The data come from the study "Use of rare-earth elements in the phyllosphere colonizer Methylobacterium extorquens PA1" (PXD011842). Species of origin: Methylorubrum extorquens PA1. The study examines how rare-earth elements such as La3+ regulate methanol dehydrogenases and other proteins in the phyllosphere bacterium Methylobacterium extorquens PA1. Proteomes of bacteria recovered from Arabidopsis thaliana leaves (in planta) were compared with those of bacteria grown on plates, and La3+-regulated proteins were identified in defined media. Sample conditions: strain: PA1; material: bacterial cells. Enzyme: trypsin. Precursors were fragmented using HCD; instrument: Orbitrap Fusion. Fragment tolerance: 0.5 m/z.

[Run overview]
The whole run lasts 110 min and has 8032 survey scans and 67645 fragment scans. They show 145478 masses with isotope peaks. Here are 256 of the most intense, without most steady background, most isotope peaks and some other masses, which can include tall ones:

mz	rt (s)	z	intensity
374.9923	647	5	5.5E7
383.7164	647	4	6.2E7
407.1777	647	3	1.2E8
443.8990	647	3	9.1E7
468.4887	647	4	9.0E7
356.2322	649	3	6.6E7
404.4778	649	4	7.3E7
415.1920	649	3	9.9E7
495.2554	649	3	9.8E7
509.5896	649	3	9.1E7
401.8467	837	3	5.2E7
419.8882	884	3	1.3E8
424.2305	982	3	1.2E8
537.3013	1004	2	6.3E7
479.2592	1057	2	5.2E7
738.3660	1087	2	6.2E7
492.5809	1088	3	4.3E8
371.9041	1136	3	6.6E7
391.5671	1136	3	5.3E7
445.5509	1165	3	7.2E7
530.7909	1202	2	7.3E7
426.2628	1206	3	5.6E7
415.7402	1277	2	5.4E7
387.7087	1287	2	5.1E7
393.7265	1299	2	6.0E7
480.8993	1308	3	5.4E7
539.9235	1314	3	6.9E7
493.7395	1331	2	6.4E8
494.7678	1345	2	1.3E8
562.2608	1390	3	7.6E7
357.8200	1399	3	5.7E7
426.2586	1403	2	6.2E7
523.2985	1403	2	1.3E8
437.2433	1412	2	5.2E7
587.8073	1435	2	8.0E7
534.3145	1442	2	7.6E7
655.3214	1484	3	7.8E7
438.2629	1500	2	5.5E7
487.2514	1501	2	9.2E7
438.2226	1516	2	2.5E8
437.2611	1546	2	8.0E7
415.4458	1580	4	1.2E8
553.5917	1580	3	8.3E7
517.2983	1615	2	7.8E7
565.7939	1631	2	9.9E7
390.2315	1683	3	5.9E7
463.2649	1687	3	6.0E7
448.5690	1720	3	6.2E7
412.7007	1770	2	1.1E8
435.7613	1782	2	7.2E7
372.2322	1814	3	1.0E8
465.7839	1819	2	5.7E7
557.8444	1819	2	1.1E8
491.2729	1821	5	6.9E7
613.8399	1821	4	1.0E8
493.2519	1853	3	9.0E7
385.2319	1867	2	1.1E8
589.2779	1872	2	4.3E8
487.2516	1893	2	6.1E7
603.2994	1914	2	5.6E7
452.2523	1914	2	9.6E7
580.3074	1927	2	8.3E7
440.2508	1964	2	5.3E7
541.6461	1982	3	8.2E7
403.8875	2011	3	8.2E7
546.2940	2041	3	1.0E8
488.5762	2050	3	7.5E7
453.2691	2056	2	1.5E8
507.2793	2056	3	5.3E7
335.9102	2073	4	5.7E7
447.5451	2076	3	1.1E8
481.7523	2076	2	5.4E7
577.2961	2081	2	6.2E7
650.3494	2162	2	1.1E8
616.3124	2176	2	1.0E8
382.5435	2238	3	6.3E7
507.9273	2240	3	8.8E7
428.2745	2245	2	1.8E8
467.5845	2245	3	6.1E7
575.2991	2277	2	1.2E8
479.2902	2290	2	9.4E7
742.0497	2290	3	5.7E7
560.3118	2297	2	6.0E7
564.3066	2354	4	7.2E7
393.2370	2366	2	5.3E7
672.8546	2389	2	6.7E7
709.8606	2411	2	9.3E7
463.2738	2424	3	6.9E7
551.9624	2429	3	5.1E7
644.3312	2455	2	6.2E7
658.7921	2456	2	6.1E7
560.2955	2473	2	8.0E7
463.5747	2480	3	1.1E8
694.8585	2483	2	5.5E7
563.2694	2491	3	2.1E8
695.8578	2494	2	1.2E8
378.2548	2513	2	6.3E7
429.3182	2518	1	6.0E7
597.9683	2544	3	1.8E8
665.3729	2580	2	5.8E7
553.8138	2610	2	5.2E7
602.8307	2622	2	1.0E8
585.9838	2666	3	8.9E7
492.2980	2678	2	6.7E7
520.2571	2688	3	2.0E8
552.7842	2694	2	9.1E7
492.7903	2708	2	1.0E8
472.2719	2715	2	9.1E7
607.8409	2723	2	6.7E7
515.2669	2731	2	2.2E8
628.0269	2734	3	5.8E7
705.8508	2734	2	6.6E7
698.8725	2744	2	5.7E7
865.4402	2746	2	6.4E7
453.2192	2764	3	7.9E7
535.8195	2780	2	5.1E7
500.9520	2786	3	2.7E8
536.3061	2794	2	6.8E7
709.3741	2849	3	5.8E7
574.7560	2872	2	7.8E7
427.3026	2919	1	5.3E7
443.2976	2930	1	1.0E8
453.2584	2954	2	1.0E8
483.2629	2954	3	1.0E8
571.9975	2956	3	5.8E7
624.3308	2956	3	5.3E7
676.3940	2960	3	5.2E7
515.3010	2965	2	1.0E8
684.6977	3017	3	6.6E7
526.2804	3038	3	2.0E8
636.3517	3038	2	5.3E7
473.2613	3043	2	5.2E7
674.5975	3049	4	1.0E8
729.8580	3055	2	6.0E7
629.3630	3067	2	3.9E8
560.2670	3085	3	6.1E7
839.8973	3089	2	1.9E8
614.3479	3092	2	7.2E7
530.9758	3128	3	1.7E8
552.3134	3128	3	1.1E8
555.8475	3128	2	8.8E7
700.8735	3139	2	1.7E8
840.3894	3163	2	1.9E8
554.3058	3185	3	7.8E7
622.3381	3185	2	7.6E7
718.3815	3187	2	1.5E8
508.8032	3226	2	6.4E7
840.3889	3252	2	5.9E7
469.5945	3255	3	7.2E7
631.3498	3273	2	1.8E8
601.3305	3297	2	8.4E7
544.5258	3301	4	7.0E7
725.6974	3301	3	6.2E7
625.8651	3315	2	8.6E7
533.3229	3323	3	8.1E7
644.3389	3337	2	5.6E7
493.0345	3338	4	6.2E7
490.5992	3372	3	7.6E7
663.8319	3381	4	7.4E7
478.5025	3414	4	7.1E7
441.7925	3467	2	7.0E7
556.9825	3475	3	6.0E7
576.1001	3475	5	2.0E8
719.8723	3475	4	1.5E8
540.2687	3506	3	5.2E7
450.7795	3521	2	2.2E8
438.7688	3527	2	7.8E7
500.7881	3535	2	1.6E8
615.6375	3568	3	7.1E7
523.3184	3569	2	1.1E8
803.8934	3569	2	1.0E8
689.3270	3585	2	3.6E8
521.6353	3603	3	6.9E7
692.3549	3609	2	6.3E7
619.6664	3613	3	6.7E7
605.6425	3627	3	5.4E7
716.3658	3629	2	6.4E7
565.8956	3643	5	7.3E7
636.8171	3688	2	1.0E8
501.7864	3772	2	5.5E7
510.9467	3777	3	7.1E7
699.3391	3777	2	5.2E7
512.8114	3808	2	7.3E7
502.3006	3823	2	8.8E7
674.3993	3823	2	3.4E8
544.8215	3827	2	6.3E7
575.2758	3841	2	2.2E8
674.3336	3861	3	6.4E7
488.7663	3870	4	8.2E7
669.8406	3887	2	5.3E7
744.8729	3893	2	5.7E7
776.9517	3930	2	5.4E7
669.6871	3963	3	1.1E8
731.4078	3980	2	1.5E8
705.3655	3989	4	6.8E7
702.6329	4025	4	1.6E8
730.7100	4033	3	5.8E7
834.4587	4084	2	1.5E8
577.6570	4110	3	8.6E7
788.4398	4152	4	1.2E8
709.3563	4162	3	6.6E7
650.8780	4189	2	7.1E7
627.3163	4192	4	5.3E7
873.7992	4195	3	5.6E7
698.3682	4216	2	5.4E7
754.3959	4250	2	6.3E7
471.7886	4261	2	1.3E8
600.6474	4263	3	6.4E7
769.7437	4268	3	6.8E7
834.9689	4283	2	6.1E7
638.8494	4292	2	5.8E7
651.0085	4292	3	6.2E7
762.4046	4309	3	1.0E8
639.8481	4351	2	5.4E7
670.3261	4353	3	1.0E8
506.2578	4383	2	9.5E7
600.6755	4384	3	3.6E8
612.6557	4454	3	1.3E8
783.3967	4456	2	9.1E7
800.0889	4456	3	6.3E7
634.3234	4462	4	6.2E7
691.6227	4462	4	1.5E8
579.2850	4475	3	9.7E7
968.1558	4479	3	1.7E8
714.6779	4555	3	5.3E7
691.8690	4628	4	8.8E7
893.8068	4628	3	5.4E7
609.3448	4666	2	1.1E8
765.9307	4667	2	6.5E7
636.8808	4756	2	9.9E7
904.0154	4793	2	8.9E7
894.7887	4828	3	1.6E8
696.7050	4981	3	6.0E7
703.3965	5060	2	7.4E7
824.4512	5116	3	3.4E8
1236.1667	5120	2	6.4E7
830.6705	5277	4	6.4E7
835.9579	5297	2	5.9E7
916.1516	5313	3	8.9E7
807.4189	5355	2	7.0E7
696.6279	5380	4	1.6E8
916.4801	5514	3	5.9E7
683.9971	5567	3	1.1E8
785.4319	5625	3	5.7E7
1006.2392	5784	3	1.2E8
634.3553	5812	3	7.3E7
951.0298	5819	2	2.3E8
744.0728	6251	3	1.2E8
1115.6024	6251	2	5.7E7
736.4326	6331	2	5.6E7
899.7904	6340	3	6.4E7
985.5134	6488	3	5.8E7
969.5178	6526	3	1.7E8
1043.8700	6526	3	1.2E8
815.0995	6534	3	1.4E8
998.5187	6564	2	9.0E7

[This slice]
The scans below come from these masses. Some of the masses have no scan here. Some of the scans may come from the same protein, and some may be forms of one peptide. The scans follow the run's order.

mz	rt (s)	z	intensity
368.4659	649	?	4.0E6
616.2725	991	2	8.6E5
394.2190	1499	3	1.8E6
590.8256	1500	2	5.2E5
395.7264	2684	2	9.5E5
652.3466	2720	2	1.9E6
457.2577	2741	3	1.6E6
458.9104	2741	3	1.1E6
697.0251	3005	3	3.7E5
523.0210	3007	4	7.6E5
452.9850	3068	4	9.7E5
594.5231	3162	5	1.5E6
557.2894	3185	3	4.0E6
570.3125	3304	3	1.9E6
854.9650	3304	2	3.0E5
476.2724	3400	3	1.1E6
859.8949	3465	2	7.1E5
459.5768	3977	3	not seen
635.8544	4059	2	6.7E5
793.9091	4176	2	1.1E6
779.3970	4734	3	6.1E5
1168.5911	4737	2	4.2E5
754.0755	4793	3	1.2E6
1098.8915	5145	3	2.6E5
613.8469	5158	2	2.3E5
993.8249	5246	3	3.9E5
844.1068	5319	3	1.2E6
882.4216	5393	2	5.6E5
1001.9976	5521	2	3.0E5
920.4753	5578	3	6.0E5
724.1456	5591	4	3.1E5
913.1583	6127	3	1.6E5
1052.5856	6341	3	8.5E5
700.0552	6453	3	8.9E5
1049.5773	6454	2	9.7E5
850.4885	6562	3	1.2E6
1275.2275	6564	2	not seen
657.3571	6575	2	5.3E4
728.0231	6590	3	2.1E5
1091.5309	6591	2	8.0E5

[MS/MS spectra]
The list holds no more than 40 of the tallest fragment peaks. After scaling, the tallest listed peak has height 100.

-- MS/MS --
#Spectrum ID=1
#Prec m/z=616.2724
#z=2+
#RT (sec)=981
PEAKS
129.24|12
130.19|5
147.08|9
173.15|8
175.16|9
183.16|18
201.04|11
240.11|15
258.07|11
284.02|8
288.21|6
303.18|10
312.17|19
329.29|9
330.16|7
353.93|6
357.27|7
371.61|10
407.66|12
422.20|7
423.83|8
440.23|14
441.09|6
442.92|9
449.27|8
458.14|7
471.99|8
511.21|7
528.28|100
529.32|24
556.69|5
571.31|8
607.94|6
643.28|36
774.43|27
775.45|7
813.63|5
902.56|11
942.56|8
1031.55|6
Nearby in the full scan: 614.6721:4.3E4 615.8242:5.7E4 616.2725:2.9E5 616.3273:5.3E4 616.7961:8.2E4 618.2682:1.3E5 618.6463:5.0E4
Best match: EAEQMDPQQR
Chance of being right: 99%
Alternative assignments: -
Matched peaks:
528.28 → y4+
643.28 → y5+
774.43 → y6+
529.32 → y4+ isotope
312.17 → b3-H2O+
183.16 → b2-H2O+
440.23 → b4-H2O+
902.56 → y7+
201.04 → b2+
303.18 → y2+
175.16 → y1+
442.92 → y7-H2O++
173.15 → a2+
571.31 → b5-H2O+
775.45 → y6+ isotope
330.16 → b3+
511.21 → y4-NH3+
458.14 → b4+
1031.55 → y8+

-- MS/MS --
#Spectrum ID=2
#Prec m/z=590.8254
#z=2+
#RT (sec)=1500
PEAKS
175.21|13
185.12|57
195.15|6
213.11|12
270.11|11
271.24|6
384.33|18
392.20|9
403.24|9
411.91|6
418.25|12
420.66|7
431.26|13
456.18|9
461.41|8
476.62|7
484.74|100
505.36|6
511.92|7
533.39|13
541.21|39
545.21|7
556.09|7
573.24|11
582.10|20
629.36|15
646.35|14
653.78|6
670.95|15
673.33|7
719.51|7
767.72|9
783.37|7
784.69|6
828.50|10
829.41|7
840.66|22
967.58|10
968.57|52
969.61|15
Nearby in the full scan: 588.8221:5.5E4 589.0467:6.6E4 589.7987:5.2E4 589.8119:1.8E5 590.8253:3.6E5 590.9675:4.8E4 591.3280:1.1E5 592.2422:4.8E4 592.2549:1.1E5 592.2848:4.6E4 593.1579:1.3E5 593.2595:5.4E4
Best match: VIGAGHLDAATR
Chance of being right: 99%
Alternative assignments: -
Matched peaks:
484.74 → y10++
185.12 → a2+
968.57 → y10+
541.21 → y11++
840.66 → y8+
582.10 → prec-H2O++
629.36 → y6-NH3+
969.61 → y10+ isotope
646.35 → y6+
175.21 → y1+
533.39 → y5+
418.25 → y4+
213.11 → b2+
270.11 → b3+
392.20 → y7++
456.18 → y9++
783.37 → y7+
420.66 → y8++
411.91 → y8-H2O++
195.15 → b2-H2O+

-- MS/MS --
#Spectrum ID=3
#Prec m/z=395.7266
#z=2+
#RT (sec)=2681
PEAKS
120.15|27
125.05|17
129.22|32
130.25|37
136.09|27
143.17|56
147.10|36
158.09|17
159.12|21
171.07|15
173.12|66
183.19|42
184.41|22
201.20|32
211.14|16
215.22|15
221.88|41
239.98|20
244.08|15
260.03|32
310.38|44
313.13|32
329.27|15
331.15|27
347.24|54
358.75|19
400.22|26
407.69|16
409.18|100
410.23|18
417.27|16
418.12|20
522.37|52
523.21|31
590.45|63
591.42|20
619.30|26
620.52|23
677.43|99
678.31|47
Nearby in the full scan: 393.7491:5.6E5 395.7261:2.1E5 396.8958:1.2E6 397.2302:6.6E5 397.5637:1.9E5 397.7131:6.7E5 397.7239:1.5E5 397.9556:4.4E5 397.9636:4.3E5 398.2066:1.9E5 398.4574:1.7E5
Best match: LSGWSLK
Chance of being right: 80%
Alternative assignments: -
Matched peaks:
677.43 → y6+
173.12 → a2+
590.45 → y5+
347.24 → y3+
678.31 → y6+ isotope
183.19 → b2-H2O+
147.10 → y1+
201.20 → b2+
129.22 → y1-H2O+
159.12 → immonium W
591.42 → y5+ isotope
329.27 → y3-H2O+

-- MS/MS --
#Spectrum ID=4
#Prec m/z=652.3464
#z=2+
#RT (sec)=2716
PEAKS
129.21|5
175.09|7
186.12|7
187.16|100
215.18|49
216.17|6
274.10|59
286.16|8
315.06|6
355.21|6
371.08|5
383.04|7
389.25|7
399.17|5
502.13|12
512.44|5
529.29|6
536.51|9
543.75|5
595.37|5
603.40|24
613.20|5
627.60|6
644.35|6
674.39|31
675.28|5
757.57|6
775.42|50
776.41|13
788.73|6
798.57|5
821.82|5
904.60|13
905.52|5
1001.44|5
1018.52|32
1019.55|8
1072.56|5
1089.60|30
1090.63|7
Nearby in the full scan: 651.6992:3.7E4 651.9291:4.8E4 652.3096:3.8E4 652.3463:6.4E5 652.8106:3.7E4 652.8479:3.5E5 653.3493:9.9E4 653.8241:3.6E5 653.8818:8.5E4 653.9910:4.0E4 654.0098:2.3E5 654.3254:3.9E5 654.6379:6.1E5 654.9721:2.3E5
Best match: TLANETATLDVR
Chance of being right: 99%
Alternative assignments: -
Matched peaks:
187.16 → a2+
274.10 → y2+
775.42 → y7+
215.18 → b2+
1018.52 → y9+
674.39 → y6+
1089.60 → y10+
603.40 → y5+
904.60 → y8+
776.41 → y7+ isotope
502.13 → y4+
536.51 → y10-H2O++
1019.55 → y9+ isotope
286.16 → b3+
389.25 → y3+
1090.63 → y10+ isotope
175.09 → y1+
757.57 → y7-H2O+
529.29 → b5+
1001.44 → y9-NH3+
613.20 → b6-NH3+
905.52 → y8+ isotope
675.28 → y6+ isotope
1072.56 → y10-NH3+

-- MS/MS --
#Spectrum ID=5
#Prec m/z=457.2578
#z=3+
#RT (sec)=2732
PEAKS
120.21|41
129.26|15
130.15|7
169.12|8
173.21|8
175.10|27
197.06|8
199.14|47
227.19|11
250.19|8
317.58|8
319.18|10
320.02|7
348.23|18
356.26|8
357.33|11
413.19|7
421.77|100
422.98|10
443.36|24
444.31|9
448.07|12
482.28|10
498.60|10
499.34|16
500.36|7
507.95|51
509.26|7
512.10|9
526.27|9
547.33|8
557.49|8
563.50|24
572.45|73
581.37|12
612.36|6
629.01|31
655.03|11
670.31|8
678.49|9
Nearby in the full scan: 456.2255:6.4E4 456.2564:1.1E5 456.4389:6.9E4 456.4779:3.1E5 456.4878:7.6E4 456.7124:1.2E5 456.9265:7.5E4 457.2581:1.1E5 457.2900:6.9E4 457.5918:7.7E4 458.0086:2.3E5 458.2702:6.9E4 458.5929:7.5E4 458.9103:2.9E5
Best match: IIEGDFPVPARR
Chance of being right: 99%
Alternative assignments: -
Matched peaks:
421.77 → y7++
572.45 → y10++
507.95 → y9++
199.14 → a2+
120.21 → immonium F
629.01 → y11++
175.10 → y1+
563.50 → y10-H2O++
348.23 → y6++
499.34 → y4+
581.37 → y5-NH3+
227.19 → b2+
482.28 → y4-NH3+
356.26 → b3+
250.19 → y4++
500.36 → y4+ isotope
413.19 → b4+

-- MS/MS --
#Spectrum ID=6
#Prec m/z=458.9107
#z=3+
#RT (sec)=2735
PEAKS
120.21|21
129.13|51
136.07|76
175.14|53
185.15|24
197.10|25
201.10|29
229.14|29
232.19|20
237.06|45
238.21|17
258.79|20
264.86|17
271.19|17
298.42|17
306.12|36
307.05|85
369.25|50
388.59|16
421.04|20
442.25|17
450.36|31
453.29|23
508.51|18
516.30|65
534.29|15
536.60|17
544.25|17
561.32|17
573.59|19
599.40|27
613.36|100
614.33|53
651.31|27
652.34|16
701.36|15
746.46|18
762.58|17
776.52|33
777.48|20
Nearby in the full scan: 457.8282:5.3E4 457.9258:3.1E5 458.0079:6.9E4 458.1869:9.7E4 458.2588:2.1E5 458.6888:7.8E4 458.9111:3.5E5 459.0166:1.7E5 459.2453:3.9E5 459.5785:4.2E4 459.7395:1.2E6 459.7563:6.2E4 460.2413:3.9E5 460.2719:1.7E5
Best match: KLDLEYPFHGR
Chance of being right: 99%
Alternative assignments: -
Matched peaks:
613.36 → y5+
307.05 → y5++
136.07 → immonium Y
516.30 → y4+
175.14 → y1+
614.33 → y5+ isotope
369.25 → y3+
776.52 → y6+
599.40 → b5+
185.15 → y3++
120.21 → immonium F
232.19 → y2+
777.48 → y6+ isotope
258.79 → y4++
762.58 → b6+
388.59 → y6++

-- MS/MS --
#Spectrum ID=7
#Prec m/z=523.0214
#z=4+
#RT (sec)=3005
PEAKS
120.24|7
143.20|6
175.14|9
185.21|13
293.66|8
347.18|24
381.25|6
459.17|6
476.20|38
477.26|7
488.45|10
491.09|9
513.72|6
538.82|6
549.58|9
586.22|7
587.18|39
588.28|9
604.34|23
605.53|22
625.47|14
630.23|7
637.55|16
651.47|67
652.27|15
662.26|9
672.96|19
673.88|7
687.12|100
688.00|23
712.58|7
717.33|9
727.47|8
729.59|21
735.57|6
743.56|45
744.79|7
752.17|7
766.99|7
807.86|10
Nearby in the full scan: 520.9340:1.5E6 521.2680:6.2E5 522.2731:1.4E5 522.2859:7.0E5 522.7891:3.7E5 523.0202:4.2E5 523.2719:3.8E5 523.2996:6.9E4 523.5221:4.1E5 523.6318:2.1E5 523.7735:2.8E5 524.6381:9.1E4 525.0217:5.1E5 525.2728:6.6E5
Best match: NIREPVRFC(+57.02)EALQEATR
Chance of being right: 99%
Alternative assignments: -
Matched peaks:
687.12 → b11++
651.47 → b10++
743.56 → b12++
587.18 → b9++
476.20 → y4+
347.18 → y3+
604.34 → y5+
807.86 → b13++
175.14 → y1+
717.33 → y6+
477.26 → y4+ isotope
586.22 → y5-H2O+

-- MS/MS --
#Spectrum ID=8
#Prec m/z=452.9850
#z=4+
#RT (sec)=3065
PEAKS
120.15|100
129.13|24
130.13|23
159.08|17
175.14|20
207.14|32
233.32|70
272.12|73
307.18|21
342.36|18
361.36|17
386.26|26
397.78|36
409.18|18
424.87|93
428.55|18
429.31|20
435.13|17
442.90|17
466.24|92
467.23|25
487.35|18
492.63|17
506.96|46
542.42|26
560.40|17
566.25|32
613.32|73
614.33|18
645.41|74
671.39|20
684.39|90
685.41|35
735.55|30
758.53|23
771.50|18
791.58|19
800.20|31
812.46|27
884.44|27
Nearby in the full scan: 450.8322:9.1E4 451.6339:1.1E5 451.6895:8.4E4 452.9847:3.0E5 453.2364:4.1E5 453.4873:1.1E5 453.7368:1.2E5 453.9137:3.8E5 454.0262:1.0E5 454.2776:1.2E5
Best match: IPEDRWSLQAFGHPR
Chance of being right: 99%
Alternative assignments: -
Matched peaks:
120.15 → immonium F
466.24 → y4+
684.39 → y6+
272.12 → y2+
613.32 → y5+
506.96 → y9++
685.41 → y6+ isotope
566.25 → y14+++
800.20 → y13++
735.55 → y12++
884.44 → b7+
812.46 → y7+
467.23 → y4+ isotope
307.18 → y5++
175.14 → y1+
409.18 → y3+
614.33 → y5+ isotope
159.08 → immonium W
442.90 → b7++

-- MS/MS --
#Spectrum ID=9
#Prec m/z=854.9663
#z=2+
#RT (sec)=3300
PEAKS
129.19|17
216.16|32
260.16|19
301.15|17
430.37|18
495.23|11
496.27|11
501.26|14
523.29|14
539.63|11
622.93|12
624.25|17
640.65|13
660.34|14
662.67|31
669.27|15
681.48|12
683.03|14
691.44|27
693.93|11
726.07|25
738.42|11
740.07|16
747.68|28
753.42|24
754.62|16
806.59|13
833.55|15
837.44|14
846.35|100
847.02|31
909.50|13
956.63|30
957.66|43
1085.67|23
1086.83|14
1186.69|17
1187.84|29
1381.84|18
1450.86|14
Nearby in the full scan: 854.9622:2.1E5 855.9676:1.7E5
Best match: TNIGHTEPTSGLAGLLK
Chance of being right: 99%
Alternative assignments: -
Matched peaks:
846.35 → prec-H2O++
216.16 → b2+
662.67 → y13++
956.63 → y10+
747.68 → y15++
753.42 → b7+
1085.67 → y11+
260.16 → y2+
430.37 → y4+
1186.69 → y12+
129.19 → y1-H2O+
624.25 → b6+
301.15 → a3+
523.29 → b5+
501.26 → y5+
1086.83 → y11+ isotope
640.65 → b13++
738.42 → y15-H2O++
495.23 → a5+

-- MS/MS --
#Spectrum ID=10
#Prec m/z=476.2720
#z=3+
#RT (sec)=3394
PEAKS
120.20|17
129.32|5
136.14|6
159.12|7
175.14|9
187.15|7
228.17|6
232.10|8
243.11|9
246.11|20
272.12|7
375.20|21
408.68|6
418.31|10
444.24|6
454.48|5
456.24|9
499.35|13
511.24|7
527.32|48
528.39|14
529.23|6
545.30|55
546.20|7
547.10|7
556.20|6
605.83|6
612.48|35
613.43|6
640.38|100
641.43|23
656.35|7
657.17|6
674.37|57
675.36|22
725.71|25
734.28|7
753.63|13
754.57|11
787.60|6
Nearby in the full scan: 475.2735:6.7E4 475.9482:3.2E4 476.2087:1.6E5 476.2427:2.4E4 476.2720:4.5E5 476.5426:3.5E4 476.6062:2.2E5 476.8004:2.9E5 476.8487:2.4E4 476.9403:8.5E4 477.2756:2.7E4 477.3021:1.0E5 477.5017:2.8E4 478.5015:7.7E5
Best match: RAVEALIEGIEAR
Chance of being right: 99%
Alternative assignments: -
Matched peaks:
640.38 → b6+
674.37 → y6+
545.30 → y5+
527.32 → b5+
641.43 → b6+ isotope
675.36 → y6+ isotope
375.20 → y3+
246.11 → y2+
528.39 → b5+ isotope
499.35 → a5+
175.14 → y1+
456.24 → b4+
546.20 → y5+ isotope
656.35 → y6-H2O+

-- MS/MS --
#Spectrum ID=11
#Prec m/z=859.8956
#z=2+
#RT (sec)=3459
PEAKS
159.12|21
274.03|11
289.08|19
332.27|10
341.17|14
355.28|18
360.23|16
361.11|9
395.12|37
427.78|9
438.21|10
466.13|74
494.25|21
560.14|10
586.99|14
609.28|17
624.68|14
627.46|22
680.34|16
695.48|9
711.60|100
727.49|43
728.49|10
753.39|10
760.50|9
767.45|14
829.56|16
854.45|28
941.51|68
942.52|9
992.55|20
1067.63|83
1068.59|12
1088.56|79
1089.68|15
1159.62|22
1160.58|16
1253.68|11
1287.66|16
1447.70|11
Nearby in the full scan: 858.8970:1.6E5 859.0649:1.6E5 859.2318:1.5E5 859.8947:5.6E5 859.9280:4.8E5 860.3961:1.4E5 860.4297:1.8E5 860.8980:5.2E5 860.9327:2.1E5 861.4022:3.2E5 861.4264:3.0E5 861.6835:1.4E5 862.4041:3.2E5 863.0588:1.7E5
Best match: TGLC(+57.02)QAFSSSADGYVR
Chance of being right: 99%
Alternative assignments: -
Matched peaks:
1088.56 → y10+
941.51 → y9+
854.45 → y8+
1159.62 → y11+
159.12 → b2+
494.25 → y4+
609.28 → y5+
1160.58 → y11+ isotope
1287.66 → y12+
680.34 → y6+
1089.68 → y10+ isotope
767.45 → y7+
1447.70 → y13+
427.78 → y8++
760.50 → b7-H2O+
942.52 → y9+ isotope

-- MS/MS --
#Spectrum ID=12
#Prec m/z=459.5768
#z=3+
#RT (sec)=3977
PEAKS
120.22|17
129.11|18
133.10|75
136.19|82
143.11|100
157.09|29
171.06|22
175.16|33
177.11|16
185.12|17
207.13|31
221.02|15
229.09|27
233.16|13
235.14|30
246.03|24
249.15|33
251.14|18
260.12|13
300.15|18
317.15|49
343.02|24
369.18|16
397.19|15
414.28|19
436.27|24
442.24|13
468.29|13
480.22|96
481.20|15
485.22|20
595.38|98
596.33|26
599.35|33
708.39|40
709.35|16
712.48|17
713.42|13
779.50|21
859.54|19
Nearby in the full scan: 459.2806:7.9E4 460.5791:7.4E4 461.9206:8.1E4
Best match: AALNDLALDYAAR
Chance of being right: 99%
Alternative assignments: -
Matched peaks:
143.11 → b2+
595.38 → y5+
480.22 → y4+
136.19 → immonium Y
317.15 → y3+
708.39 → y6+
175.16 → y1+
157.09 → y1-H2O+
229.09 → y2-NH3+
596.33 → y5+ isotope
246.03 → y2+
779.50 → y7+
485.22 → b5+
300.15 → y3-NH3+ or b6++
709.35 → y6+ isotope
481.20 → y4+ isotope
468.29 → b5-NH3+

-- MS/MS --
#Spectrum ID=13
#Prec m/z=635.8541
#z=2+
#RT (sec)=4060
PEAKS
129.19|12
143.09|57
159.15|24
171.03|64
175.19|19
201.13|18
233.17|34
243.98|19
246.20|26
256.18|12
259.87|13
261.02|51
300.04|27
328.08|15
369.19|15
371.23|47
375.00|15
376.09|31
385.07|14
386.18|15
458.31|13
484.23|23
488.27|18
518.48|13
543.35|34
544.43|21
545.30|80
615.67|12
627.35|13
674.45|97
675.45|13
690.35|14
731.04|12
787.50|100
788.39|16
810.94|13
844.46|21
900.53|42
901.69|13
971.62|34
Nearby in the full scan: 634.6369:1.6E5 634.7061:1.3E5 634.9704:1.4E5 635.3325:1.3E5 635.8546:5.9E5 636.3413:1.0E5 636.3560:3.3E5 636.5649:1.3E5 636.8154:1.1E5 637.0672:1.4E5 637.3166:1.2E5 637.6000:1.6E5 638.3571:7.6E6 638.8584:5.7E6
Compared with scan 10, the neutral mass is about 156.10 Da lighter. Shared peaks include that scan's y1+, y2+, y3+, y5+ and y6+. Moved by the same mass: scan 10's b4+ to 300.04 (b3+ here), b5+ to 371.23 (b4+ here), b6+ to 484.23 (b5+ here).
Best match: AVEALIEGIEAR
Chance of being right: 99%
Alternative assignments: -
Matched peaks:
787.50 → y7+
674.45 → y6+
545.30 → y5+
171.03 → b2+
143.09 → a2+
371.23 → b4+
900.53 → y8+
971.62 → y9+
300.04 → b3+
246.20 → y2+
484.23 → b5+
175.19 → y1+
488.27 → y4+
788.39 → y7+ isotope
375.00 → y3+
675.45 → y6+ isotope
901.69 → y8+ isotope

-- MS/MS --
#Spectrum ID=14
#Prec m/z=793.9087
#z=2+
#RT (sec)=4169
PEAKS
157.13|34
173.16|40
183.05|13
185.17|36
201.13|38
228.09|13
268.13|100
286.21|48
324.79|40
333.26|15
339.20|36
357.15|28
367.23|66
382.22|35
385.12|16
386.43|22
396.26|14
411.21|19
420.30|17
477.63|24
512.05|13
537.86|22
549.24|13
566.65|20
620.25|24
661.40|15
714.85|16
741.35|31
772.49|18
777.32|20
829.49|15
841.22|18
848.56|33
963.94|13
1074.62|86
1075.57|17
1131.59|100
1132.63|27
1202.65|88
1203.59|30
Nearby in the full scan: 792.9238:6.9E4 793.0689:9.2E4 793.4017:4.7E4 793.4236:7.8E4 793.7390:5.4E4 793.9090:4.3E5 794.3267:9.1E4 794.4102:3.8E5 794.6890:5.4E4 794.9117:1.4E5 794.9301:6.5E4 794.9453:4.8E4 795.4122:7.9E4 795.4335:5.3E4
Best match: AITVAGPEADIEAAMK
Chance of being right: 99%
Alternative assignments: -
Matched peaks:
1131.59 → y11+
268.13 → b3-H2O+
1202.65 → y12+
1074.62 → y10+
367.23 → b4-H2O+
286.21 → b3+
185.17 → b2+
157.13 → a2+
848.56 → y8+
1203.59 → y12+ isotope
1132.63 → y11+ isotope
537.86 → y10++
566.65 → y11++
777.32 → y7+
420.30 → y4+
1075.57 → y10+ isotope
549.24 → y5+

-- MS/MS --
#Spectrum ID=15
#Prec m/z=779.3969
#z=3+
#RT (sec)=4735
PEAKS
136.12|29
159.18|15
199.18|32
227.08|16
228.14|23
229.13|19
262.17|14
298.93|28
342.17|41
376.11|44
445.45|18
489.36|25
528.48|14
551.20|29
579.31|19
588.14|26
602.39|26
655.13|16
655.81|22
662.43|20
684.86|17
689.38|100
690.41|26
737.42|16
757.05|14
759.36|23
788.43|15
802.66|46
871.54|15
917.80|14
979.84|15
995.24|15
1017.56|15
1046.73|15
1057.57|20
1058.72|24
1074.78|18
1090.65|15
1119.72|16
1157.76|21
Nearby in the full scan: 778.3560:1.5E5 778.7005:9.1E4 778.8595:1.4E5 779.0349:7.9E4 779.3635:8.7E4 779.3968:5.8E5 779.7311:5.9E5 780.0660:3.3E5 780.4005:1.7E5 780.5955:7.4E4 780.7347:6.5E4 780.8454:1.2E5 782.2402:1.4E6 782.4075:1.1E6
Best match: ILDPSSGDAYAATGNTLSIISNR
Chance of being right: 99%
Alternative assignments: -
Matched peaks:
689.38 → y6+
802.66 → y7+
376.11 → y3+
342.17 → b3+
199.18 → a2+
136.12 → immonium Y
602.39 → y5+
690.41 → y6+ isotope
489.36 → y4+
1057.57 → y10-NH3+
1074.78 → y10+
227.08 → b2+
1017.56 → y9+
1090.65 → b11+
1046.73 → y21-H2O++

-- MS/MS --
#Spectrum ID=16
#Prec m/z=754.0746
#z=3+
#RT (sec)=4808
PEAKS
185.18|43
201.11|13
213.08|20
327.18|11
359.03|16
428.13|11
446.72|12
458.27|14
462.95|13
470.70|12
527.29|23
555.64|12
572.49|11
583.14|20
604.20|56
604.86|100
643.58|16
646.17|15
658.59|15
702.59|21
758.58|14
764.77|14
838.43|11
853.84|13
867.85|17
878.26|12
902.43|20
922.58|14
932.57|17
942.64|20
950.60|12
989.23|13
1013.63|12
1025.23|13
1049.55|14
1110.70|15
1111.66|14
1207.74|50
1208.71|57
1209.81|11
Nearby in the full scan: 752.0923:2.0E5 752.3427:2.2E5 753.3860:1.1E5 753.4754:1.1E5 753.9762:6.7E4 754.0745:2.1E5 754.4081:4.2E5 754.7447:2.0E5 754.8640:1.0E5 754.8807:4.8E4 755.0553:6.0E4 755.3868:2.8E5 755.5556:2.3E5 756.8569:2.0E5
Best match: IVAGDAPASASLPPAALDAFHLR
Chance of being right: 99%
Alternative assignments: -
Matched peaks:
604.20 → y11++
1207.74 → y11+
185.18 → a2+
527.29 → b6+ or b12++
213.08 → b2+ or y3++
942.64 → y8+
867.85 → y17++
643.58 → y5+
1110.70 → y10+
758.58 → y6+
922.58 → b11-H2O+
989.23 → y20++
1013.63 → y9+
572.49 → y4+

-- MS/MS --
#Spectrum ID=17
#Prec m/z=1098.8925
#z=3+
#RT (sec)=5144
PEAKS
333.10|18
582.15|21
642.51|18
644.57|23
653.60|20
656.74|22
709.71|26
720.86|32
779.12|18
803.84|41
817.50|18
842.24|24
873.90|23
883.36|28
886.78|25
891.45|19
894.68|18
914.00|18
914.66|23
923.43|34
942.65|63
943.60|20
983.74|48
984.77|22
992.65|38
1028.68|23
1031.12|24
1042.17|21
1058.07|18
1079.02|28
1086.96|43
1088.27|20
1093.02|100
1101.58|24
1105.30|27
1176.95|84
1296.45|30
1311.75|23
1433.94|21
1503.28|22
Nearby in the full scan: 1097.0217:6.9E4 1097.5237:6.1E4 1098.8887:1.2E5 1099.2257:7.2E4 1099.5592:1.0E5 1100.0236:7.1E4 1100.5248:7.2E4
Best match: DAEIDLDKLAFVEAHGTGTPVGDPIEAGAIGSK via the M+1 peak
Chance of being right: 60%
Alternative assignments: -
Matched peaks:
1176.95 → b23++
942.65 → y10+
983.74 → b19-H2O++
992.65 → b19++
883.36 → b8-NH3+
943.60 → y10+ isotope

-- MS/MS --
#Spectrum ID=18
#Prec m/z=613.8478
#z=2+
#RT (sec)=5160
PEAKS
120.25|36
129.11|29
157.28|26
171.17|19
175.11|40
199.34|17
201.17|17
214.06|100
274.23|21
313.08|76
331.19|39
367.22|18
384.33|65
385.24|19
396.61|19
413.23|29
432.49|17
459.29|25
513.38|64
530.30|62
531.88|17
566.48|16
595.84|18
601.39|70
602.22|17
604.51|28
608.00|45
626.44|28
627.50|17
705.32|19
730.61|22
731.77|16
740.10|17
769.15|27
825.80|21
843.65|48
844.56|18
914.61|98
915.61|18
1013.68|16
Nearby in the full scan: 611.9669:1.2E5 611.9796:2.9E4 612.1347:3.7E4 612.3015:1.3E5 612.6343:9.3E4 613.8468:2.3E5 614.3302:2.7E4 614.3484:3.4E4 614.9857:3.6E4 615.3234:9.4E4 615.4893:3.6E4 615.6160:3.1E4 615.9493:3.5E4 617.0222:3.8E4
Best match: (+43.01)-AVVAELAAQGVR
Chance of being right: 90%
Alternative assignments: -
Matched peaks:
214.06 → b2+
914.61 → y9+
313.08 → b3+
601.39 → y6+
384.33 → b4+
513.38 → b5+
530.30 → y5+
843.65 → y8+
175.11 → y1+
331.19 → y3+
626.44 → b6+
459.29 → y4+
274.23 → y2+
385.24 → b4+ isotope
844.56 → y8+ isotope
915.61 → y9+ isotope
602.22 → y6+ isotope
1013.68 → y10+

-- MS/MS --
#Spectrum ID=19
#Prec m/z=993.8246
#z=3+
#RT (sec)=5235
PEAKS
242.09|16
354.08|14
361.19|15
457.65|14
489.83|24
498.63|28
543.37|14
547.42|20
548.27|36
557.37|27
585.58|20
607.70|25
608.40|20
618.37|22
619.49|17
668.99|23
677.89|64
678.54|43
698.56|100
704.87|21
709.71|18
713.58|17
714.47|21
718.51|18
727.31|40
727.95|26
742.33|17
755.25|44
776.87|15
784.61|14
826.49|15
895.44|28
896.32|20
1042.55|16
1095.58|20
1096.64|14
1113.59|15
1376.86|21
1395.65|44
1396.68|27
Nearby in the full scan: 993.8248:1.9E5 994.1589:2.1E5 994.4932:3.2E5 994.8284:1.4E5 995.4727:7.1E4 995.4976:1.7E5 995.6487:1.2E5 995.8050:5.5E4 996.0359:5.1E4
Best match: ASAGHTAMVSTVTGTVLPGAQFGAGYWWR
Chance of being right: 90%
Alternative assignments: -
Matched peaks:
698.56 → y12++
677.89 → b15-H2O++
755.25 → y13++
1395.65 → y12+
727.31 → b8+
895.44 → y7+
557.37 → b12++
1396.68 → y12+ isotope
607.70 → b13++
1095.58 → b12-H2O+
547.42 → y3+
896.32 → y7+ isotope
1042.55 → y8+
826.49 → b9+
1113.59 → b12+
361.19 → y2+
457.65 → b10++
1096.64 → b12-H2O+ isotope

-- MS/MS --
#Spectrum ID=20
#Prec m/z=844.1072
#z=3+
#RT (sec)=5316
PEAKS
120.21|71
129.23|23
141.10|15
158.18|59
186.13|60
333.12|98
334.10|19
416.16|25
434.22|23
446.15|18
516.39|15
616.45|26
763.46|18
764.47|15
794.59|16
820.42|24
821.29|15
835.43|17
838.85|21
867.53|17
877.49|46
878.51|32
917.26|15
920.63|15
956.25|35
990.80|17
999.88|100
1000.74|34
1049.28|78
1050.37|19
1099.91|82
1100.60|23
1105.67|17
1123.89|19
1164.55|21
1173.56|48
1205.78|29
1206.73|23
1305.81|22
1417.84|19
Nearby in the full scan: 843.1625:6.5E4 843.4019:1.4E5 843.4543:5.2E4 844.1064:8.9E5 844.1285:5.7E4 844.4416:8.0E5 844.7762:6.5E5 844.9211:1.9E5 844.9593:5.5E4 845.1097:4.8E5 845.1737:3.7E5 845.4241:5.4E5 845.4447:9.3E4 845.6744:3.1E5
Best match: NAFTVSAEGVHLVTGGLGGFGIEAAR
Chance of being right: 99%
Alternative assignments: -
Matched peaks:
999.88 → y21++
333.12 → b3+
1099.91 → y23++
1049.28 → y22++
120.21 → immonium F
186.13 → b2+
158.18 → a2+
1173.56 → y24++
877.49 → y9+ or b9+
956.25 → y20++
1205.78 → y13+
616.45 → y6+
416.16 → b4-H2O+
820.42 → y8+ or b8+
1206.73 → y13+ isotope
434.22 → b4+
1417.84 → y15+
446.15 → y4+
763.46 → y7+
920.63 → y19++

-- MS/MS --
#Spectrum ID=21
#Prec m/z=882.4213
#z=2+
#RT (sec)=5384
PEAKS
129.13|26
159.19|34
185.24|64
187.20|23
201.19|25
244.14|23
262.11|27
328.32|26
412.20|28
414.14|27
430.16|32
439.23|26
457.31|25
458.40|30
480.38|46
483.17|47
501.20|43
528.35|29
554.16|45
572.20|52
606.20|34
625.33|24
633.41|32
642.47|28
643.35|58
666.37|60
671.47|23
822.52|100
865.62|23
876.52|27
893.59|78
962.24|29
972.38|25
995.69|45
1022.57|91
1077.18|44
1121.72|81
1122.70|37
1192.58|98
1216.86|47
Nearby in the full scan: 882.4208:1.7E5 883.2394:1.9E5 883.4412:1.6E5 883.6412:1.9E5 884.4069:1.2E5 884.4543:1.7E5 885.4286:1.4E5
Best match: DAGGEAAAVEAGVWAFSR
Chance of being right: 99%
Alternative assignments: -
Matched peaks:
822.52 → y7+
1192.58 → y11+
1022.57 → y9+
1121.72 → y10+
893.59 → y8+
666.37 → y5+
643.35 → b8+
572.20 → b7+
483.17 → b6-H2O+
480.38 → y4+
554.16 → b7-H2O+
501.20 → b6+
1122.70 → y10+ isotope
159.19 → immonium W
430.16 → b5+
412.20 → b5-H2O+
262.11 → y2+
876.52 → y8-NH3+
625.33 → b8-H2O+
244.14 → b3+
187.20 → b2+

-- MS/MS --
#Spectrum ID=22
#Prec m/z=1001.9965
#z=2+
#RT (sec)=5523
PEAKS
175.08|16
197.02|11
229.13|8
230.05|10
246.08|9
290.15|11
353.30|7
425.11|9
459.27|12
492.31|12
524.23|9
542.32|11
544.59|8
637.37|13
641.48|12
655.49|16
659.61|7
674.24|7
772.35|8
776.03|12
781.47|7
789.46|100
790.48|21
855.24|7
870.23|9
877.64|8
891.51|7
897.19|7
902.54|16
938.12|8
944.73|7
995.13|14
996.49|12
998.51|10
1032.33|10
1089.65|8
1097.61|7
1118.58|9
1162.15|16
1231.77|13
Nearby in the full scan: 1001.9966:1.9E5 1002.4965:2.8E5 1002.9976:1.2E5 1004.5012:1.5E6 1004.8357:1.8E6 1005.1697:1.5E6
Best match: IDETTIVSELIPAESDDR
Chance of being right: 90%
Alternative assignments: -
Matched peaks:
789.46 → y7+
790.48 → y7+ isotope
175.08 → y1+
902.54 → y8+
655.49 → b6-H2O+
1231.77 → y11+
459.27 → b4+
492.31 → y4+
290.15 → y2+
542.32 → b5-H2O+
998.51 → y9-NH3+
772.35 → y7-NH3+ or b7+
229.13 → b2+
674.24 → y6-H2O+

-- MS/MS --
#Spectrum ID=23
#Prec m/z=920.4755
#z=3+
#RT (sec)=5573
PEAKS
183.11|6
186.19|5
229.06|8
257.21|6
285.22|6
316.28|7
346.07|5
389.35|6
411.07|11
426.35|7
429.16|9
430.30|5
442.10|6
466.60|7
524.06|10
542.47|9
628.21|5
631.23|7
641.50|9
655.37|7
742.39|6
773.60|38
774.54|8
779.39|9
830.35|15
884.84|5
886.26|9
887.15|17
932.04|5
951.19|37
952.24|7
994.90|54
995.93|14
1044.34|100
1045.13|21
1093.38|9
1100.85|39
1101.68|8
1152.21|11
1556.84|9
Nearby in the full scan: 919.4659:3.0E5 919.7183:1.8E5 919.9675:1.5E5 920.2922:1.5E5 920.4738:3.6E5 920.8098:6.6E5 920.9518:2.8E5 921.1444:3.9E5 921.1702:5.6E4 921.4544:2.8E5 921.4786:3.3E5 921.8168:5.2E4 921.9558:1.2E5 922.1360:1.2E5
Best match: IDETTIVSELIPAESDDRYGLVPAR
Chance of being right: 90%
Alternative assignments: -
Matched peaks:
1044.34 → y19++
994.90 → y18++
1100.85 → y20++
773.60 → y14++
951.19 → y17++
830.35 → y15++
524.06 → y9++
886.26 → y16++
542.47 → b10-H2O++ or b5-H2O+
466.60 → y8++
655.37 → b6-H2O+

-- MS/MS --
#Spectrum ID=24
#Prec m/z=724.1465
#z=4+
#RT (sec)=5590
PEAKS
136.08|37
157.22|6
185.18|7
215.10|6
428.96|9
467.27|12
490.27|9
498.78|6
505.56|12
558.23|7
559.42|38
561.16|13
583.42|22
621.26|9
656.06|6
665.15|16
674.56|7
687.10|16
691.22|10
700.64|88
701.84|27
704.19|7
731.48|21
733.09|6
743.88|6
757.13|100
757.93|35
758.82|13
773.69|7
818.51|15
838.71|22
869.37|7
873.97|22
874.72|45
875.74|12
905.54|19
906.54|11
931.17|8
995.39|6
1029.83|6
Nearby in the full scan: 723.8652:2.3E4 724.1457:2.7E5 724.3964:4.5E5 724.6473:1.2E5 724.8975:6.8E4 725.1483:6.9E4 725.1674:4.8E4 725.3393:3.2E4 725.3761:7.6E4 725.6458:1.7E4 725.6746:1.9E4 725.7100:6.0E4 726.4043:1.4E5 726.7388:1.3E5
Best match: RLPAALHPWATNALYALESSGLATLEK
Chance of being right: 99%
Alternative assignments: -
Matched peaks:
757.13 → b14++
700.64 → b13++
559.42 → b15+++
136.08 → immonium Y
838.71 → b15++
583.42 → b16+++
873.97 → b16++
731.48 → y7+
905.54 → y9+
665.15 → b12++
818.51 → y8+
467.27 → b13+++
906.54 → y9+ isotope
691.22 → y13++ or b13-H2O++
428.96 → b8++
490.27 → y4+
674.56 → y6+
1029.83 → b19-H2O++
995.39 → b18++

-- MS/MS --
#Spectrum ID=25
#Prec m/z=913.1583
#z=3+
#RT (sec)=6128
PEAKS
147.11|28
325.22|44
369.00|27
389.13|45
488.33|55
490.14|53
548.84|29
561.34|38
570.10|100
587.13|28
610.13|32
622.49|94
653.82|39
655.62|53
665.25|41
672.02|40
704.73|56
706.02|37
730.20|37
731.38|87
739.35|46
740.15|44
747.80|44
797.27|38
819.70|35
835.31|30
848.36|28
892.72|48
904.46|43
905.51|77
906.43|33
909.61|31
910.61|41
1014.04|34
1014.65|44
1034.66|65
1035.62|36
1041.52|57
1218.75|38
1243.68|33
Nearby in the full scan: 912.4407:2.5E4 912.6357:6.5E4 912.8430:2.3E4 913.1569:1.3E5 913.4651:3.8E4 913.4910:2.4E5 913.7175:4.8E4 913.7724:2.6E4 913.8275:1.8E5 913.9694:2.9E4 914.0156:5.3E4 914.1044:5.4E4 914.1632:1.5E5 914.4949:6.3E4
Relative to scan 24, this peptide measures about 156.10 Da lighter. Shared peaks include that scan's y4+, y7+ and y9+. Moved by the same mass, divided by the ion's charge: scan 24's b12++ to 587.13 (b11++ here), b13++ to 622.49 (b12++ here).
Best match: LPAALHPWATNALYALESSGLATLEK
Chance of being right: 90%
Alternative assignments: -
Matched peaks:
622.49 → b12++
731.38 → y7+
905.51 → y9+
1034.66 → y10+
490.14 → y4+
389.13 → y3+
747.80 → y14++
561.34 → y5+
1218.75 → y12+
1035.62 → y10+ isotope
819.70 → y23+++
1243.68 → b12+
906.43 → y9+ isotope
147.11 → y1+
587.13 → b11++

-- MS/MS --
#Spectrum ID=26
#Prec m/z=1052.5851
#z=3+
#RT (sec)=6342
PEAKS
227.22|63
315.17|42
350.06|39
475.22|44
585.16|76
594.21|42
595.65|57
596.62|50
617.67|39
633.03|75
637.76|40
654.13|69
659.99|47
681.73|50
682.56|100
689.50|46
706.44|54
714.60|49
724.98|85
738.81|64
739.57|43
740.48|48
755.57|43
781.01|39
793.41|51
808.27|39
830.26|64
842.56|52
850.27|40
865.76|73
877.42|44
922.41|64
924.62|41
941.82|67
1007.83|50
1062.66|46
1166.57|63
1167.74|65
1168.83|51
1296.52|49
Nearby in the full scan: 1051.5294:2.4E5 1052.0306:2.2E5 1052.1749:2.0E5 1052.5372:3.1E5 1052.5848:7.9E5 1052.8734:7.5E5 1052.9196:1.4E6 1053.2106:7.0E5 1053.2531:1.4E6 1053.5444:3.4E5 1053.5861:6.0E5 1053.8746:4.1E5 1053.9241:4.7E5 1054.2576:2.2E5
Best match: LAGVIHGAMVLQDGLISAIEPETLEAVIAPK
Chance of being right: 90%
Alternative assignments: -
Matched peaks:
941.82 → y9+
1167.74 → y11+
738.81 → b15++
1168.83 → y11+ isotope
1296.52 → y12+
1062.66 → b11+
315.17 → y3+

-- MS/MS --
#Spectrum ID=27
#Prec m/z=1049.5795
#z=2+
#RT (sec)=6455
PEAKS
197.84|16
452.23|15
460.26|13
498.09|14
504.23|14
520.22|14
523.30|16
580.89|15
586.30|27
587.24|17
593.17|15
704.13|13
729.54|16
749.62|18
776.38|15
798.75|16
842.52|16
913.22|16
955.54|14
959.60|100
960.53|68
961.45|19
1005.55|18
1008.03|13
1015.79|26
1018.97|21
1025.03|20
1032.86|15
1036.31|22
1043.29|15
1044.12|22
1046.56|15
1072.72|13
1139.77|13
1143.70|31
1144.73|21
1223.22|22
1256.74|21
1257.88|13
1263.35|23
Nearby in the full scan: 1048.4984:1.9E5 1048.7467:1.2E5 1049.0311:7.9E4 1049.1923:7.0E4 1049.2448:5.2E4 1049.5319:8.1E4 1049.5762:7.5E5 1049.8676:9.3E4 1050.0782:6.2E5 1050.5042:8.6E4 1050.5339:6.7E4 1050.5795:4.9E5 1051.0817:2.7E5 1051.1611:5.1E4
Best match: LFGADPAGIIALPLYPWQR
Chance of being right: 90%
Alternative assignments: -
Matched peaks:
959.60 → y7+
960.53 → y7+ isotope
1143.70 → y9+
586.30 → y4+
1256.74 → y10+
1144.73 → y9+ isotope
749.62 → y13++ or y5+
842.52 → b9+
729.54 → b8+
504.23 → b5+
955.54 → b10+
1257.88 → y10+ isotope
1139.77 → b12+
1072.72 → y8+

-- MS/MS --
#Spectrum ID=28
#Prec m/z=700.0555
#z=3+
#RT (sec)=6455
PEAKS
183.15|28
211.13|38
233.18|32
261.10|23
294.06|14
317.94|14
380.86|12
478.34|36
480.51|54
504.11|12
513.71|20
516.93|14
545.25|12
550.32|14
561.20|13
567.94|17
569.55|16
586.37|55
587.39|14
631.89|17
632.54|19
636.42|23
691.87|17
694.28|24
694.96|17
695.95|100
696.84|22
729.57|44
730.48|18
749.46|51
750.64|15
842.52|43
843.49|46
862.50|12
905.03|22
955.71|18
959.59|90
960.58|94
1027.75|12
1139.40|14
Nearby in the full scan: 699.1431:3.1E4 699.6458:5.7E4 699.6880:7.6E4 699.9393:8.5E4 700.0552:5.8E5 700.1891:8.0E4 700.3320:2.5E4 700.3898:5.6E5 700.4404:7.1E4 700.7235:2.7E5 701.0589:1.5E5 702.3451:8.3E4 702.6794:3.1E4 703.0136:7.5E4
The same neutral mass as scan 27, in a different charge state and at about the same time. Recurring here: that scan's b8+, b9+, b10+, y4+ and y7+.
Best match: LFGADPAGIIALPLYPWQR
Chance of being right: 99%
Alternative assignments: -
Matched peaks:
959.59 → y7+
586.37 → y4+
480.51 → y7++
749.46 → y5+
729.57 → b8+
842.52 → b9+
478.34 → b10++
233.18 → a2+
694.28 → prec-H2O+++
261.10 → b2+
513.71 → b11++
730.48 → b8+ isotope
955.71 → b10+
750.64 → y5+ isotope
587.39 → y4+ isotope
862.50 → y6+

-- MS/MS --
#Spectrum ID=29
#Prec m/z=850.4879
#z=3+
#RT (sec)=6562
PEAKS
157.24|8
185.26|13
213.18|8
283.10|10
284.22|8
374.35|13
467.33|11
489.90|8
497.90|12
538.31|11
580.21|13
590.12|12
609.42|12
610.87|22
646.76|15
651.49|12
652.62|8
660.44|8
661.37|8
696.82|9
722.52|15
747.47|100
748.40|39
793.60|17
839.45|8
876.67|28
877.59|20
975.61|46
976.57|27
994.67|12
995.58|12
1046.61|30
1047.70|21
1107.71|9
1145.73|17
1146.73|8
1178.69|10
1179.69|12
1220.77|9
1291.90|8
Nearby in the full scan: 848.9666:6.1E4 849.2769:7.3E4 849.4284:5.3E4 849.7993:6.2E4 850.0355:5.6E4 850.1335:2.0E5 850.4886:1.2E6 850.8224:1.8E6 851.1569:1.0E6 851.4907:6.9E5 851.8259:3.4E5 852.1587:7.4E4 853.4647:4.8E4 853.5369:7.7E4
Best match: ALPGQLAAALASGGLLVAVEPGASLFR
Chance of being right: 99%
Alternative assignments: -
Matched peaks:
747.47 → y7+
975.61 → y9+
748.40 → y7+ isotope
1046.61 → y10+
876.67 → y8+
976.57 → y9+ isotope
877.59 → y8+ isotope
793.60 → b9+
1145.73 → y11+
646.76 → b15++
722.52 → b8+
185.26 → b2+
374.35 → y7++
651.49 → b7+
590.12 → b14++
467.33 → b5+
1178.69 → b14+
157.24 → a2+ or y1-H2O+
1291.90 → b15+
1146.73 → y11+ isotope

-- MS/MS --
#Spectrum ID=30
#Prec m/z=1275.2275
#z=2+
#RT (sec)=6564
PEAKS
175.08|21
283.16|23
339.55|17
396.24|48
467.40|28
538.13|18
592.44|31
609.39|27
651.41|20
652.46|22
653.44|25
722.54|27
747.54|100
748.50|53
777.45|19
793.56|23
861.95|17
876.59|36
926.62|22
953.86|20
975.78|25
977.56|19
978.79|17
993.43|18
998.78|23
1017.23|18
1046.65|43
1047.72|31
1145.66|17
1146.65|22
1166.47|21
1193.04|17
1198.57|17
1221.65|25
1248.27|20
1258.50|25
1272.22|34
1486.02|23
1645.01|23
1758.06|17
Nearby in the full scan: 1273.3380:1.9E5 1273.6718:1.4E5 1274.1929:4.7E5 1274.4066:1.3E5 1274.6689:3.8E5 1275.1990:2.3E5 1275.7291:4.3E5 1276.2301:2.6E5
Same neutral mass as scan 29, at another charge and at about the same time. The peaks in common include scan 29's b7+, b8+, b9+, y7+, y8+, y9+, y10+ and y11+.
Best match: ALPGQLAAALASGGLLVAVEPGASLFR
Chance of being right: 99%
Alternative assignments: -
Matched peaks:
747.54 → y7+
748.50 → y7+ isotope
1046.65 → y10+
876.59 → y8+
1047.72 → y10+ isotope
467.40 → b5+
722.54 → b8+
975.78 → y9+
1486.02 → y15+ or b17-H2O+
793.56 → b9+
175.08 → y1+
651.41 → b7+
977.56 → b11+
1145.66 → y11+

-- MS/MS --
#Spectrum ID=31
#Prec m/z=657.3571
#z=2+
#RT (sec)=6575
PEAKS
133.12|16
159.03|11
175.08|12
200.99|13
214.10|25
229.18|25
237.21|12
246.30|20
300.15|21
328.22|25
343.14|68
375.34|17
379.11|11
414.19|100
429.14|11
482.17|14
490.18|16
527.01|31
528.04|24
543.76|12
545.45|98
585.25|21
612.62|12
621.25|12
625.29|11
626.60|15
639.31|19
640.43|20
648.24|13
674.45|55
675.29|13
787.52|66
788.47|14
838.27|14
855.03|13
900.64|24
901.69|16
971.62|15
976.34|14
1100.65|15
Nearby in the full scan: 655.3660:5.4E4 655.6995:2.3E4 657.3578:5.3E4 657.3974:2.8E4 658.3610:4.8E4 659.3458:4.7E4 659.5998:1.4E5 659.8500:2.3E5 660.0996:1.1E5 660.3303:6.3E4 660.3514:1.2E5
Against scan 13, the neutral mass is about 43.01 Da heavier. Recurring here: that scan's y1+, y2+, y3+, y5+, y6+, y7+, y8+ and y9+. Moved by the same mass: that scan's b2+ to 214.10, b3+ to 343.14, b4+ to 414.19, b5+ to 527.01.
Best match: (+43.01)-AVEALIEGIEAR
Chance of being right: 90%
Alternative assignments: -
Matched peaks:
414.19 → b4+
545.45 → y5+
343.14 → b3+
787.52 → y7+
674.45 → y6+
527.01 → b5+
229.18 → y2-NH3+
214.10 → b2+
900.64 → y8+
246.30 → y2+
640.43 → b6+
375.34 → y3+
901.69 → y8+ isotope
971.62 → y9+
1100.65 → y10+
788.47 → y7+ isotope
675.29 → y6+ isotope
648.24 → prec-H2O++
175.08 → y1+

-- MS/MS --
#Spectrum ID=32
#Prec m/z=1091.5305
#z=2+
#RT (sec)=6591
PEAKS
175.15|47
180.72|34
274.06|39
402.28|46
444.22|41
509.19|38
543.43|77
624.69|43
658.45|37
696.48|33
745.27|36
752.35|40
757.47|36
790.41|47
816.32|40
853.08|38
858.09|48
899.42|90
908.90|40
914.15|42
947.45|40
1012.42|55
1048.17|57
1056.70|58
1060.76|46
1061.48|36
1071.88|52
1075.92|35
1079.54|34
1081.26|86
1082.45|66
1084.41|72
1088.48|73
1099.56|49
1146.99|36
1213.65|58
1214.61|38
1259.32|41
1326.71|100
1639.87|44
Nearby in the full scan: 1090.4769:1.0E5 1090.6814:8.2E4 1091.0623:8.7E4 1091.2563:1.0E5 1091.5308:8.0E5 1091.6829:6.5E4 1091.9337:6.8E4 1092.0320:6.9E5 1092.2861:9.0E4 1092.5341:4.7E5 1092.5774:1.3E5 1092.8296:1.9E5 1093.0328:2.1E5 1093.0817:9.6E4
Best match: ITGDGVDVVLNSLFGEMMER
Chance of being right: 99%
Alternative assignments: -
Matched peaks:
1326.71 → y11+
899.42 → y7+
543.43 → b6+
1213.65 → y10+
1012.42 → y8+
1099.56 → y9+
175.15 → y1+
1639.87 → y14+
444.22 → b5+
752.35 → y6+
1214.61 → y10+ isotope
658.45 → b7+
757.47 → b8+

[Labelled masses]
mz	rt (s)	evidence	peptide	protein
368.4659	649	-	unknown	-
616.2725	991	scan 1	EAEQMDPQQR	SDR family NAD(P)-dependent oxidoreductase (A0AAX3WK37)
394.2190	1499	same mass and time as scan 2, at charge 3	VIGAGHLDAATR	SDR family NAD(P)-dependent oxidoreductase (A0AAX3WK37)
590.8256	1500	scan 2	VIGAGHLDAATR	SDR family NAD(P)-dependent oxidoreductase (A0AAX3WK37)
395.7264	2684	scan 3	LSGWSLK (uncertain)	SDR family NAD(P)-dependent oxidoreductase (A0AAX3WK37), if the peptide is right
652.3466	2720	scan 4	TLANETATLDVR	SDR family NAD(P)-dependent oxidoreductase (A0AAX3WK37)
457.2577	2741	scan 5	IIEGDFPVPARR	SDR family NAD(P)-dependent oxidoreductase (A0AAX3WK37)
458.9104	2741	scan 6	KLDLEYPFHGR	SDR family NAD(P)-dependent oxidoreductase (A0AAX3WK37)
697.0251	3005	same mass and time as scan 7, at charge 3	NIREPVRFC(+57.02)EALQEATR	a variant or close relative of SDR family NAD(P)-dependent oxidoreductase (A0AAX3WK37)
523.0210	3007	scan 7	NIREPVRFC(+57.02)EALQEATR	a variant or close relative of SDR family NAD(P)-dependent oxidoreductase (A0AAX3WK37)
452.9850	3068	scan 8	IPEDRWSLQAFGHPR	SDR family NAD(P)-dependent oxidoreductase (A0AAX3WK37)
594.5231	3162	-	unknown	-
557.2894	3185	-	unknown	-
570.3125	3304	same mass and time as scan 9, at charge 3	TNIGHTEPTSGLAGLLK	SDR family NAD(P)-dependent oxidoreductase (A0AAX3WK37)
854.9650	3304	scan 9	TNIGHTEPTSGLAGLLK	SDR family NAD(P)-dependent oxidoreductase (A0AAX3WK37)
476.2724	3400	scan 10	RAVEALIEGIEAR	SDR family NAD(P)-dependent oxidoreductase (A0AAX3WK37)
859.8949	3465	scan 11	TGLC(+57.02)QAFSSSADGYVR	SDR family NAD(P)-dependent oxidoreductase (A0AAX3WK37)
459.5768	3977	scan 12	AALNDLALDYAAR	SDR family NAD(P)-dependent oxidoreductase (A0AAX3WK37)
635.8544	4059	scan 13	AVEALIEGIEAR	SDR family NAD(P)-dependent oxidoreductase (A0AAX3WK37)
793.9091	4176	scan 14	AITVAGPEADIEAAMK	SDR family NAD(P)-dependent oxidoreductase (A0AAX3WK37)
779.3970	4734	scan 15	ILDPSSGDAYAATGNTLSIISNR	SDR family NAD(P)-dependent oxidoreductase (A0AAX3WK37)
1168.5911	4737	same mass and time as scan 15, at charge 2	ILDPSSGDAYAATGNTLSIISNR	SDR family NAD(P)-dependent oxidoreductase (A0AAX3WK37)
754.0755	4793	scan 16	IVAGDAPASASLPPAALDAFHLR	SDR family NAD(P)-dependent oxidoreductase (A0AAX3WK37)
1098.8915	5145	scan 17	DAEIDLDKLAFVEAHGTGTPVGDPIEAGAIGSK via the M+1 peak (uncertain)	SDR family NAD(P)-dependent oxidoreductase (A0AAX3WK37), if the peptide is right
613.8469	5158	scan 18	(+43.01)-AVVAELAAQGVR	SDR family NAD(P)-dependent oxidoreductase (A0AAX3WK37)
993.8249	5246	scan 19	ASAGHTAMVSTVTGTVLPGAQFGAGYWWR	SDR family NAD(P)-dependent oxidoreductase (A0AAX3WK37)
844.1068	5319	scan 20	NAFTVSAEGVHLVTGGLGGFGIEAAR	SDR family NAD(P)-dependent oxidoreductase (A0AAX3WK37)
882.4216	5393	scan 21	DAGGEAAAVEAGVWAFSR	SDR family NAD(P)-dependent oxidoreductase (A0AAX3WK37)
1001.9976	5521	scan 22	IDETTIVSELIPAESDDR	SDR family NAD(P)-dependent oxidoreductase (A0AAX3WK37)
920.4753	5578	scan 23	IDETTIVSELIPAESDDRYGLVPAR	SDR family NAD(P)-dependent oxidoreductase (A0AAX3WK37)
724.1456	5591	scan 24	RLPAALHPWATNALYALESSGLATLEK	SDR family NAD(P)-dependent oxidoreductase (A0AAX3WK37)
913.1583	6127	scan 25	LPAALHPWATNALYALESSGLATLEK	SDR family NAD(P)-dependent oxidoreductase (A0AAX3WK37)
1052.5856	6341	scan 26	LAGVIHGAMVLQDGLISAIEPETLEAVIAPK	SDR family NAD(P)-dependent oxidoreductase (A0AAX3WK37)
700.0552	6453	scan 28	LFGADPAGIIALPLYPWQR	a variant or close relative of SDR family NAD(P)-dependent oxidoreductase (A0AAX3WK37)
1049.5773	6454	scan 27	LFGADPAGIIALPLYPWQR	a variant or close relative of SDR family NAD(P)-dependent oxidoreductase (A0AAX3WK37)
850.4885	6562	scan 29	ALPGQLAAALASGGLLVAVEPGASLFR	SDR family NAD(P)-dependent oxidoreductase (A0AAX3WK37)
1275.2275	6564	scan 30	ALPGQLAAALASGGLLVAVEPGASLFR	SDR family NAD(P)-dependent oxidoreductase (A0AAX3WK37)
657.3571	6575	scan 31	(+43.01)-AVEALIEGIEAR	SDR family NAD(P)-dependent oxidoreductase (A0AAX3WK37)
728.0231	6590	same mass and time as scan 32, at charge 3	ITGDGVDVVLNSLFGEMMER	SDR family NAD(P)-dependent oxidoreductase (A0AAX3WK37)
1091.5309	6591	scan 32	ITGDGVDVVLNSLFGEMMER	SDR family NAD(P)-dependent oxidoreductase (A0AAX3WK37)

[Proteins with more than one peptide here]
- Scans 1, 2, 4, 5, 6, 7, 8, 9, 10, 11, 12, 13, 14, 15, 16, 18, 19, 20, 21, 22, 23, 24, 25, 26, 27, 28, 29, 30, 31 and 32: 27 peptides of SDR family NAD(P)-dependent oxidoreductase (KEC54_10655, A0AAX3WK37, Methylorubrum extorquens) or of its close relatives. Scans 3 and 17 may belong here too.